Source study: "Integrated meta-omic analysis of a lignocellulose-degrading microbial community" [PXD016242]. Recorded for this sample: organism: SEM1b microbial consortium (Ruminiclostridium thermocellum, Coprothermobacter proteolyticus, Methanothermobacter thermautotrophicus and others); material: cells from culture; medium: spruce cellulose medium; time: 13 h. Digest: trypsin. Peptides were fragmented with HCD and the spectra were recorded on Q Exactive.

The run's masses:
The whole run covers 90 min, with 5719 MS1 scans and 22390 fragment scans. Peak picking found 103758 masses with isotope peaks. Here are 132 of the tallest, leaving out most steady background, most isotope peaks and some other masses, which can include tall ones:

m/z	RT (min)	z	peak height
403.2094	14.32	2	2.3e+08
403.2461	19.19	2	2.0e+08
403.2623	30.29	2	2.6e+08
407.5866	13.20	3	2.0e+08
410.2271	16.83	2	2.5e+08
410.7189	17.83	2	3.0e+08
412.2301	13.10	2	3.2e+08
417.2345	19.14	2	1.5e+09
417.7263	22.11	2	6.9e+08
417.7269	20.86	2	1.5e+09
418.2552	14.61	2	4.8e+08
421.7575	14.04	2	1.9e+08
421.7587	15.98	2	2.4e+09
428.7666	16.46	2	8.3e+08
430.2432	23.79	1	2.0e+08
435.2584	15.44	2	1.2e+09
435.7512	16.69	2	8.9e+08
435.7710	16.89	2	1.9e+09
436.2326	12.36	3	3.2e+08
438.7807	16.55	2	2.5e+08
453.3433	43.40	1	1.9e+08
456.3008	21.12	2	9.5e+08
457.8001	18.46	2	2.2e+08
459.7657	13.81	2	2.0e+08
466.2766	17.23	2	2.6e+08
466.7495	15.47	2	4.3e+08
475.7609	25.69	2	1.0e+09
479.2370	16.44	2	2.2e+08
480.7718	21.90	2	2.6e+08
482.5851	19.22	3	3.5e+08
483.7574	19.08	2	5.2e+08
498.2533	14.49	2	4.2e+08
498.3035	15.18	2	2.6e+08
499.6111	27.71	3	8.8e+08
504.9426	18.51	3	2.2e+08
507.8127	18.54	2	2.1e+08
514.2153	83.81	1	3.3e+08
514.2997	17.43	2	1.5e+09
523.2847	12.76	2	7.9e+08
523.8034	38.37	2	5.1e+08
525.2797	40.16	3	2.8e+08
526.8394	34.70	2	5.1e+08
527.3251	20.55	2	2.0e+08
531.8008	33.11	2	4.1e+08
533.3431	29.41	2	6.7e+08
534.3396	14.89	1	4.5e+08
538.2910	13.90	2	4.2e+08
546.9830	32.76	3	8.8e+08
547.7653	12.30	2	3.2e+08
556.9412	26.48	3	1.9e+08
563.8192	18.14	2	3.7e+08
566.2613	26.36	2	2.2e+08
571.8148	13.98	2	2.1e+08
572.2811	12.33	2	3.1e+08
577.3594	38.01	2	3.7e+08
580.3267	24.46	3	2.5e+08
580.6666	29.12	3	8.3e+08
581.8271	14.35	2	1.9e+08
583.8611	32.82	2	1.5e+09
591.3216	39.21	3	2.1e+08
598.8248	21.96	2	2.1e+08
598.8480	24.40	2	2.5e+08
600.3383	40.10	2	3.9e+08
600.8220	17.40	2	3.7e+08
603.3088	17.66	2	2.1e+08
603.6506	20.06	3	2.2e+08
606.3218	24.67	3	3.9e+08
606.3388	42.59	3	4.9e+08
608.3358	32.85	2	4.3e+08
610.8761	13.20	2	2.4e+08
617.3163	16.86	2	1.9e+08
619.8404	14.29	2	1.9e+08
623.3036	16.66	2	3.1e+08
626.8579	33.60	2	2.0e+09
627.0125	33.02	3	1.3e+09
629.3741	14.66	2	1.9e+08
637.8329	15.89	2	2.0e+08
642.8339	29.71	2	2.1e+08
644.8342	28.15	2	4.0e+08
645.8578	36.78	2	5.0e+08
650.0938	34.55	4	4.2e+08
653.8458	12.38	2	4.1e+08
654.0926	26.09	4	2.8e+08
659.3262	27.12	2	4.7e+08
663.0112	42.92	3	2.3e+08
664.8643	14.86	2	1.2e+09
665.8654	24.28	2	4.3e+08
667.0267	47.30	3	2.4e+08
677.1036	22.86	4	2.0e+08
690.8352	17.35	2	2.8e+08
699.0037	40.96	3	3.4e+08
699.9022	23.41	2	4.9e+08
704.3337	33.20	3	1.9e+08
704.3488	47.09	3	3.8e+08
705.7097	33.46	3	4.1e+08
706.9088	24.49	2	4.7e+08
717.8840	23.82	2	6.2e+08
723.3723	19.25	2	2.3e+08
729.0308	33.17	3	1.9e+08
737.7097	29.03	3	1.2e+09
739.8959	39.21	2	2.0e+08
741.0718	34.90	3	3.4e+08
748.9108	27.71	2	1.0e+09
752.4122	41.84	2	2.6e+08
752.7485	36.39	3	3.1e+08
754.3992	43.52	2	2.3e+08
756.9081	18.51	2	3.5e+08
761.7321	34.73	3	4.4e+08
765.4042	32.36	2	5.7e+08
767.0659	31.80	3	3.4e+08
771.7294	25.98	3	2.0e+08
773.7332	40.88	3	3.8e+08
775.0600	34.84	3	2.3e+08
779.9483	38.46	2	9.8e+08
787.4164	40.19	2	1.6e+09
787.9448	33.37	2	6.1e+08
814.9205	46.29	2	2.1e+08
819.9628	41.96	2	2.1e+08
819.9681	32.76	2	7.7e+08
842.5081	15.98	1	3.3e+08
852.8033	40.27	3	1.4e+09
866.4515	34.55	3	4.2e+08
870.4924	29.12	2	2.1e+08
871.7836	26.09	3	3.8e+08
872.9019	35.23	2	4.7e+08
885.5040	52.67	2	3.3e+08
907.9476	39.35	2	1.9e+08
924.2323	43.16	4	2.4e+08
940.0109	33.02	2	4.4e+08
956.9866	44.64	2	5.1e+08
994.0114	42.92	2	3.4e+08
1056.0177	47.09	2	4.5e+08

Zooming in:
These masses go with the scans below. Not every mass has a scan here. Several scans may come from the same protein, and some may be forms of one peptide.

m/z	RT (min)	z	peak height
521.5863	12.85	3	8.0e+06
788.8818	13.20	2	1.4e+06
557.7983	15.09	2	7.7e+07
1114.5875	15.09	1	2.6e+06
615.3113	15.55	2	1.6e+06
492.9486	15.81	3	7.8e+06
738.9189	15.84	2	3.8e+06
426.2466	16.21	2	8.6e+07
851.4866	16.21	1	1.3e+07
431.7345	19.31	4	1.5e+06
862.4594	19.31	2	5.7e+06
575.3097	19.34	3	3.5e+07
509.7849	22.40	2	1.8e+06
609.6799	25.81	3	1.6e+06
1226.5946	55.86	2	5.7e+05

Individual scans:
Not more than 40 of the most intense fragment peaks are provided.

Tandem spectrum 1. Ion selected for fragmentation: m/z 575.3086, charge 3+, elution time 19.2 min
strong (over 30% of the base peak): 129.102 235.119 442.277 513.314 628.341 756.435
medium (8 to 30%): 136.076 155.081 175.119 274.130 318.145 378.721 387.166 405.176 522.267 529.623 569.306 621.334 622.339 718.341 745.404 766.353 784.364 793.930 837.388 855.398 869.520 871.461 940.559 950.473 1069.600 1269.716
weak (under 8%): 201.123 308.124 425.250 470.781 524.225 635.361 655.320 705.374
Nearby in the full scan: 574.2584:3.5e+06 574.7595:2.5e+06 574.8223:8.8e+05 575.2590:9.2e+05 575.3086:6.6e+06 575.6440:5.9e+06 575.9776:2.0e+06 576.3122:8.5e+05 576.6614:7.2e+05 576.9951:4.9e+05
Sequence: HPGYSIEALKDAPLGR
How sure: 99%
Competing matches: nothing close
Fragment ions: y_1+ +R (175.119), y_4+ +PLG (442.277), y_5+ +A (513.314), y_6+ +D (628.341), y_7+ +K (756.435), y_7++ (378.721), y_8+ +L (869.520), y_9+ +A (940.559), y_9++ (470.781), y_10+ +E (1069.600), y_12+ +SI (1269.716), y_12++ (635.361), y_14++ +GY (745.404), y_15++ +P (793.930), y_15+++ (529.623), b_2+ +HP (235.119), b_6+ (655.320), b_7+ +E (784.364), b_8+ +A (855.398), y_4-NH3+ (425.250), b_3-H2O+ (274.130), b_5-H2O+ (524.225), b_7-H2O+ (766.353), b_8-H2O+ (837.388), b_9-H2O+ (950.473), precursor-H2O+++ (569.306), internal PG (155.081), internal SI (201.123), internal GYS (308.124), internal PGY (318.145), internal PGYS (405.176), Y immonium (136.076)

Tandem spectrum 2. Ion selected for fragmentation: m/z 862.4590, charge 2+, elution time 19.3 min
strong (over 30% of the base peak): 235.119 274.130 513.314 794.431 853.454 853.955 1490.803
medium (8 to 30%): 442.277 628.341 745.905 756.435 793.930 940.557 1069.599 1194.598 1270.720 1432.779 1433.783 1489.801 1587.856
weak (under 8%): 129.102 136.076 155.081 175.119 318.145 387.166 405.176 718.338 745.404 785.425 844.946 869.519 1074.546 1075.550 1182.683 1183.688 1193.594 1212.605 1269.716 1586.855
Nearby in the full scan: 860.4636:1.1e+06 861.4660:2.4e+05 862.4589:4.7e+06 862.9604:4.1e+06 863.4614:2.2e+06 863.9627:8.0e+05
The same neutral mass as scan 1, at another charge and at about the same time. Shared peaks include scan 1's y_6+, y_7+, y_8+, y_9+, y_10+, y_12+, y_14++ and y_15++.
Sequence: HPGYSIEALKDAPLGR
How sure: 99%
Competing matches: nothing close
Fragment ions: y_1+ +R (175.119), y_4+ +PLG (442.277), y_5+ +A (513.314), y_6+ +D (628.341), y_7+ +K (756.435), y_8+ +L (869.519), y_9+ +A (940.557), y_10+ +E (1069.599), y_11+ +I (1182.683), y_12+ +S (1269.716), y_13+ +Y (1432.779), y_14+ +G (1489.801), y_14++ (745.404), y_15+ +P (1586.855), y_15++ (793.930), b_2+ +HP (235.119), b_3-H2O+ (274.130), b_11-H2O+ (1193.594), precursor-H2O++ (853.454), internal PG (155.081), internal PGY (318.145), internal PGYS (405.176), Y immonium (136.076), y_14++ iso1 (745.905), y_15++ iso1 (794.431), precursor-H2O++ iso1 (853.955), y_11+ iso1 (1183.688), b_11-H2O+ iso1 (1194.598), y_12+ iso1 (1270.720), y_13+ iso1 (1433.783), y_14+ iso1 (1490.803), y_15+ iso1 (1587.856)

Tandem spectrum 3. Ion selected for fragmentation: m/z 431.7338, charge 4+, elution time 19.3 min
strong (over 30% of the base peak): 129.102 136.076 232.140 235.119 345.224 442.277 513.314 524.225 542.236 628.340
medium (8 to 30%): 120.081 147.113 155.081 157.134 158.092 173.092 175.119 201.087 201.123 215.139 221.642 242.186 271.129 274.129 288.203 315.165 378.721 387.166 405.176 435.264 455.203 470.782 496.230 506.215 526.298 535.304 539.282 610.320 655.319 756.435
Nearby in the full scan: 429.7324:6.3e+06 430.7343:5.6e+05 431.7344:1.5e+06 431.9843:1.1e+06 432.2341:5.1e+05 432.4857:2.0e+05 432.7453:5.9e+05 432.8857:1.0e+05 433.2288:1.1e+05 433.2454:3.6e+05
The same neutral mass as scan 1, in a different charge state and at about the same time. The peaks in common include scan 1's b_6+, y_1+, y_4+, y_5+, y_6+, y_7+, y_7++ and y_9++.
Sequence: HPGYSIEALKDAPLGR
How sure: 99%
Competing matches: nothing close
Fragment ions: y_1+ +R (175.119), y_2+ +G (232.140), y_3+ +L (345.224), y_4+ +P (442.277), y_4++ (221.642), y_5+ +A (513.314), y_6+ +D (628.340), y_7+ +K (756.435), y_7++ (378.721), y_8++ +L (435.264), y_9++ +A (470.782), y_10++ +E (535.304), b_2+ +HP (235.119), b_4+ +GY (455.203), b_5+ +S (542.236), b_6+ +I (655.319), y_1-NH3+ (158.092), y_10-H2O++ (526.298), b_3-H2O+ (274.129), b_5-H2O+ (524.225), internal PG (155.081), internal EA-CO (173.092), internal EA (201.087), internal SI (201.123), internal LK (242.186), internal KDA (315.165), internal PGYS (405.176), Y immonium (136.076)

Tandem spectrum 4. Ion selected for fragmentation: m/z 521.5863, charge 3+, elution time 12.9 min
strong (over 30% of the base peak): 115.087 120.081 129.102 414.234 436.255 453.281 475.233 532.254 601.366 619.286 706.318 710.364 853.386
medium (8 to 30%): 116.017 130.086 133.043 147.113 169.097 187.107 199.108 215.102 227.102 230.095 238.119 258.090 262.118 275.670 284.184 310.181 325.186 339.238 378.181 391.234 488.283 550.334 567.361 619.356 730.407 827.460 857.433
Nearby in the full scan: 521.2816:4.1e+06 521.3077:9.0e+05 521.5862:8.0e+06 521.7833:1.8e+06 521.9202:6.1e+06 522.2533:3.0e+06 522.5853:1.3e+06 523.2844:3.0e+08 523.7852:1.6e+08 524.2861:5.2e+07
Sequence: KPLNPC(+57.02)FSSGPC(+57.02)AK
How sure: 99%
Competing matches: nothing close
Fragment ions: y_1+ +K (147.113), y_3+ +C(+57.02)A (378.181), y_4+ +P (475.233), y_4++ (238.119), y_5+ +G (532.254), y_6+ +S (619.286), y_7+ +S (706.318), y_8+ +F (853.386), b_3+ +KPL (339.238), b_4+ +N (453.281), b_5+ +P (550.334), b_5++ (275.670), b_6+ +C(+57.02) (710.364), b_7+ +F (857.433), y_1-H2O+ (129.102), y_1-NH3+ (130.086), b_4-NH3+ (436.255), internal PC(+57.02)-CO (230.095), internal PC(+57.02) (258.090), internal PLN (325.186), F immonium (120.081), C(cam) immonium (133.043)

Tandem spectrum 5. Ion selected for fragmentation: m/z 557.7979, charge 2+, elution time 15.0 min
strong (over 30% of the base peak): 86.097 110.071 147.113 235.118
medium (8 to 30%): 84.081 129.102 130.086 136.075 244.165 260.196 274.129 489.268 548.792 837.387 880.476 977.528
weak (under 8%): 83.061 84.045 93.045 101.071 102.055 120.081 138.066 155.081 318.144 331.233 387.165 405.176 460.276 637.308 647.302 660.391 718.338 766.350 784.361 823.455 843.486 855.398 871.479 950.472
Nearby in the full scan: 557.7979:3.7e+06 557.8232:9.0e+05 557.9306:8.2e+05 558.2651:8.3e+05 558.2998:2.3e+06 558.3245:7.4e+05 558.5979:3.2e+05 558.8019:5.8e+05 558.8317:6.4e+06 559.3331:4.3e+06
Against scan 2, the neutral mass is about 609.32 Da lighter. Shared peaks include that scan's b_2+. Moved by the same mass: scan 2's y_7+ to 147.113 (y_1+ here), y_8+ to 260.196 (y_2+ here), y_9+ to 331.233 (y_3+ here), y_10+ to 460.276 (y_4+ here), y_12+ to 660.391 (y_6+ here).
Sequence: HPGYSIEALK
How sure: 99%
Competing matches: nothing close
Fragment ions: y_1+ +K (147.113), y_2+ +L (260.196), y_3+ +A (331.233), y_4+ +E (460.276), y_6+ +SI (660.391), y_7+ +Y (823.455), y_8+ +G (880.476), y_9+ +P (977.528), y_9++ (489.268), b_2+ +HP (235.118), b_7+ (784.361), b_8+ +A (855.398), y_1-H2O+ (129.102), y_1-NH3+ (130.086), b_3-H2O+ (274.129), b_6-H2O+ (637.308), b_7-H2O+ (766.350), b_8-H2O+ (837.387), b_9-H2O+ (950.472), precursor-H2O++ (548.792), internal PG (155.081), internal PGY (318.144), internal PGYS (405.176), internal PGYSIE (647.302), E-H2O immonium (84.045), K-NH3 immonium (84.081), L/I immonium (86.097), E immonium (102.055), H immonium (110.071), Y immonium (136.075)

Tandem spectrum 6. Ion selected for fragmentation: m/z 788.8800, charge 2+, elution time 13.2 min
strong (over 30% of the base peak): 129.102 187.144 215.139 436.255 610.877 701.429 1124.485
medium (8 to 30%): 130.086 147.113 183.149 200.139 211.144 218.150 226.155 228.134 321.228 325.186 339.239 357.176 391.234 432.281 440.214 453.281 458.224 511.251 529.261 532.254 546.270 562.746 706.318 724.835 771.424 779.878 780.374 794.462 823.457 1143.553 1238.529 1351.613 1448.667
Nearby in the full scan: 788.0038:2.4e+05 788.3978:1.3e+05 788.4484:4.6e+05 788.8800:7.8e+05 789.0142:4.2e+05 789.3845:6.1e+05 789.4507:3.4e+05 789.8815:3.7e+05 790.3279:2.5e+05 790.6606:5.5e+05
Relative to scan 4, the neutral mass is about 14.01 Da heavier. Recurring here: scan 4's b_3+, b_4+, y_1+, y_5+ and y_7+.
Sequence: KPLNPC(+71.04)FSSGPC(+57.02)AK
How sure: 70%
Competing matches: nothing close
Fragment ions: y_1+ +K (147.113), y_2+ +A (218.150), y_5+ +GPC(+57.02) (532.254), y_7+ +SS (706.318), y_10+ +PC(+71.04)F (1124.485), y_10++ (562.746), y_11+ +N (1238.529), y_12+ +L (1351.613), y_13+ +P (1448.667), y_13++ (724.835), b_2+ +KP (226.155), b_3+ +L (339.239), b_4+ +N (453.281), y_1-H2O+ (129.102), y_1-NH3+ (130.086), y_2-H2O+ (200.139), b_3-H2O+ (321.228), b_4-NH3+ (436.255), precursor-H2O++ (779.878), precursor-NH3++ (780.374), internal PL-CO (183.149), internal PL (211.144), internal LN (228.134), internal PLN (325.186)

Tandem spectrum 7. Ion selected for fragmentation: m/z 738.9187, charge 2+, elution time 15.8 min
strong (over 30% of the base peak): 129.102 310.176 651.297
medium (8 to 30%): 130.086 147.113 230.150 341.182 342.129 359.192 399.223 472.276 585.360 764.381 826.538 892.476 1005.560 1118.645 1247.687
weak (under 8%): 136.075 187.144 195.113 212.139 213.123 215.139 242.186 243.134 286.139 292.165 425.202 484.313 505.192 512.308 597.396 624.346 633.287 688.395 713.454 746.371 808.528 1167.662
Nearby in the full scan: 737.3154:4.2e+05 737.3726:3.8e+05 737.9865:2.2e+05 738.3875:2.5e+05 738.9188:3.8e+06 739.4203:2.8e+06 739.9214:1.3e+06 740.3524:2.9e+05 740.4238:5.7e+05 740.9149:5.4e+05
Sequence: TKEILKLPEDYK
How sure: 99%
Competing matches: nothing close
Fragment ions: y_1+ +K (147.113), y_2+ +Y (310.176), y_3+ +D (425.202), y_5+ +PE (651.297), y_6+ +L (764.381), y_7+ +K (892.476), y_8+ +L (1005.560), y_9+ +I (1118.645), y_10+ +E (1247.687), y_10++ (624.346), y_11++ +K (688.395), b_2+ +TK (230.150), b_3+ +E (359.192), b_4+ +I (472.276), b_5+ +L (585.360), b_6+ +K (713.454), b_7+ +L (826.538), b_10+ +PED (1167.662), y_1-H2O+ (129.102), y_1-NH3+ (130.086), y_2-H2O+ (292.165), y_5-H2O+ (633.287), y_6-H2O+ (746.371), b_2-H2O+ (212.139), b_2-NH3+ (213.123), b_3-H2O+ (341.182), b_7-H2O+ (808.528), internal EI-CO (215.139), internal LK (242.186), internal EI (243.134), internal PED (342.129), internal KEIL (484.313), internal PEDY (505.192), Y immonium (136.075)

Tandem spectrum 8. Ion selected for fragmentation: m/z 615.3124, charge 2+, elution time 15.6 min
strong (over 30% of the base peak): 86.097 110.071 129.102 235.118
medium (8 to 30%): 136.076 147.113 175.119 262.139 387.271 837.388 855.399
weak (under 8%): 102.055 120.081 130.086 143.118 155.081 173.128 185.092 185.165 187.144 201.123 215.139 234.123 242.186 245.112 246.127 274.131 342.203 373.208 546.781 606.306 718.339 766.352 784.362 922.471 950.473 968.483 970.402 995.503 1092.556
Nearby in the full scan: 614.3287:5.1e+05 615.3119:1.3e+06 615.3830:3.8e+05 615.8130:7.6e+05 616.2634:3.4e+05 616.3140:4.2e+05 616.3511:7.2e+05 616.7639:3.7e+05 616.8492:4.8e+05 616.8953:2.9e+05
Relative to scan 5, this peptide measures about 115.03 Da heavier. The peaks in common include scan 5's b_2+, b_7+ and b_8+. Moved by the same mass, divided by the ion's charge: that scan's y_1+ to 262.139 (y_2+ here), y_8+ to 995.503 (y_9+ here), y_9+ to 1092.556 (y_10+ here), y_9++ to 546.781 (y_10++ here).
Sequence: HPGYSIEALKD
How sure: 99%
Competing matches: nothing close
Fragment ions: y_2+ +KD (262.139), y_9+ (995.503), y_10+ +P (1092.556), y_10++ (546.781), b_2+ +HP (235.118), b_7+ (784.362), b_8+ +A (855.399), b_9+ +L (968.483), y_2-NH3+ (245.112), b_3-H2O+ (274.131), b_7-H2O+ (766.352), b_8-H2O+ (837.388), b_9-H2O+ (950.473), precursor-H2O++ (606.306), internal PG (155.081), internal SI-CO (173.128), internal SI (201.123), internal LK (242.186), L/I immonium (86.097), E immonium (102.055), H immonium (110.071), Y immonium (136.076)

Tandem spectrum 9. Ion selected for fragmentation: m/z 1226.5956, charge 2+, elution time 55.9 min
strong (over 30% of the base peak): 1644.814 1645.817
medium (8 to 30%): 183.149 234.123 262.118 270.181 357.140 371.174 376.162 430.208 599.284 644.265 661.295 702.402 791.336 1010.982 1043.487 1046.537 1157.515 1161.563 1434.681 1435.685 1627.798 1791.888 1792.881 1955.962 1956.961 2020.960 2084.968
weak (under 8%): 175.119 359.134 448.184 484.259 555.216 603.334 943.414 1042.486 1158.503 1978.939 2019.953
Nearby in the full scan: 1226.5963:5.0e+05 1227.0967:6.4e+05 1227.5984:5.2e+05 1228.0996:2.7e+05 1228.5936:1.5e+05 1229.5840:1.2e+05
Sequence: VGIVPGSDTGAFEMLM(+31.99)WNVLGAR
How sure: 15%
Competing matches: VGIVPGSDTGAFEM(+31.99)LMWNVLGAR (15%); ADNFRVSEVAEAVERAHDHGSR (10%); VGIVPGSDTGAFEMLMW(+31.99)NVLGAR (10%)
Fragment ions (best match): y_1+ +R (175.119), y_19++ (1042.486), b_3+ +VGI (270.181), b_19-NH3+ (2019.953), b_19-NH3+ iso1 (2020.960)

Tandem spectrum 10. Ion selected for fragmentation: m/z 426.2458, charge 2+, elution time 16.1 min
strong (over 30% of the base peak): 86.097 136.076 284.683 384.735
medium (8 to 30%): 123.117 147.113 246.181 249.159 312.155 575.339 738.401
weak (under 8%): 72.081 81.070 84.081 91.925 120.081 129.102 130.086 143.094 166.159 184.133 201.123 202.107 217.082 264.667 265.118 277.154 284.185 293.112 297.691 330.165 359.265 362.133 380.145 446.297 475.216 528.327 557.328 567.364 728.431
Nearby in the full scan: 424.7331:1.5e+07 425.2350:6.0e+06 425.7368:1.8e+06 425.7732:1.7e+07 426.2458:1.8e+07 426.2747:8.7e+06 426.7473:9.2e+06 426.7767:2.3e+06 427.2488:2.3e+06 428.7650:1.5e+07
Sequence: LYESIVK
How sure: 99%
Competing matches: nothing close
Fragment ions: y_1+ +K (147.113), y_2+ +V (246.181), y_3+ +I (359.265), y_4+ +S (446.297), y_5+ +E (575.339), y_6+ +Y (738.401), b_2+ +LY (277.154), y_1-H2O+ (129.102), y_1-NH3+ (130.086), y_5-H2O+ (557.328), b_4-H2O+ (475.216), a_2+ (249.159), internal SI (201.123), internal ES (217.082), internal YE-CO (265.118), internal YE (293.112), internal ESI-H2O (312.155), internal ESI (330.165), internal YES-H2O (362.133), internal YES (380.145), V immonium (72.081), K-NH3 immonium (84.081), L/I immonium (86.097), Y immonium (136.076)

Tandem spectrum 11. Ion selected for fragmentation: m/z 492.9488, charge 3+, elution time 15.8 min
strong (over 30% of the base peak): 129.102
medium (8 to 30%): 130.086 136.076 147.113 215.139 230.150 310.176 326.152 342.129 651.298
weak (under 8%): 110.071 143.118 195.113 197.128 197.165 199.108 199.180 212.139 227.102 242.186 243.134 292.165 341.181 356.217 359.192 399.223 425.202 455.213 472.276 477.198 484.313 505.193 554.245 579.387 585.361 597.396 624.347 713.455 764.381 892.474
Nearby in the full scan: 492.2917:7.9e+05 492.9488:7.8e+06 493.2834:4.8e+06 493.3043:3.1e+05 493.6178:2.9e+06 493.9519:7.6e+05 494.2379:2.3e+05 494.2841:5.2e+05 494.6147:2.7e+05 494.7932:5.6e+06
Same neutral mass as scan 7, in a different charge state and at about the same time. Recurring here: scan 7's b_6+, y_1+, y_2+, y_3+, y_5+, y_6+, y_7+ and y_10++.
Sequence: TKEILKLPEDYK
How sure: 99%
Competing matches: nothing close
Fragment ions: y_1+ +K (147.113), y_2+ +Y (310.176), y_3+ +D (425.202), y_4+ +E (554.245), y_5+ +P (651.298), y_5++ (326.152), y_6+ +L (764.381), y_7+ +K (892.474), y_10++ +EIL (624.347), b_2+ +TK (230.150), b_3+ +E (359.192), b_4+ +I (472.276), b_5+ +L (585.361), b_6+ +K (713.455), y_1-H2O+ (129.102), y_1-NH3+ (130.086), y_2-H2O+ (292.165), b_2-H2O+ (212.139), b_3-H2O+ (341.181), internal PE-CO (199.108), internal EI-CO (215.139), internal PE (227.102), internal LK (242.186), internal EI (243.134), internal PED (342.129), internal EIL (356.217), internal LPED (455.213), internal KEIL (484.313), internal PEDY (505.193), Y immonium (136.076)

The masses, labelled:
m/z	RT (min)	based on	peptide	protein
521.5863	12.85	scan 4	KPLNPC(+57.02)FSSGPC(+57.02)AK	phosphoserine transaminase (A3DC54)
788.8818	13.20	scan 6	KPLNPC(+71.04)FSSGPC(+57.02)AK (uncertain)	phosphoserine transaminase (A3DC54), if the peptide is right
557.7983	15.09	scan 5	HPGYSIEALK	phosphoserine transaminase (A3DC54)
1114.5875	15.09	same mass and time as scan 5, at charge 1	HPGYSIEALK	phosphoserine transaminase (A3DC54)
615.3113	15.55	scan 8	HPGYSIEALKD	phosphoserine transaminase (A3DC54)
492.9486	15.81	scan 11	TKEILKLPEDYK	phosphoserine transaminase (A3DC54)
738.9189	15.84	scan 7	TKEILKLPEDYK	phosphoserine transaminase (A3DC54)
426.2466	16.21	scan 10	LYESIVK	phosphoserine transaminase (A3DC54)
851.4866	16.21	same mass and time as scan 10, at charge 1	LYESIVK	phosphoserine transaminase (A3DC54)
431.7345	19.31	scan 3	HPGYSIEALKDAPLGR	phosphoserine transaminase (A3DC54)
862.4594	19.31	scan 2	HPGYSIEALKDAPLGR	phosphoserine transaminase (A3DC54)
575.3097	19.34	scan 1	HPGYSIEALKDAPLGR	phosphoserine transaminase (A3DC54)
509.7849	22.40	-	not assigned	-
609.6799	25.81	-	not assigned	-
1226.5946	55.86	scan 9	VGIVPGSDTGAFEMLM(+31.99)WNVLGAR (only a guess)	phosphoserine transaminase (A3DC54), if the peptide is right

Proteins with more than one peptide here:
- Scans 1, 2, 3, 4, 5, 7, 8, 10 and 11: 6 peptides of phosphoserine transaminase (Cthe_0295, A3DC54, Acetivibrio thermocellus). These scans cover residues 6-35 and 46-64 of its 372 residues. Scans 6 and 9 may belong here too.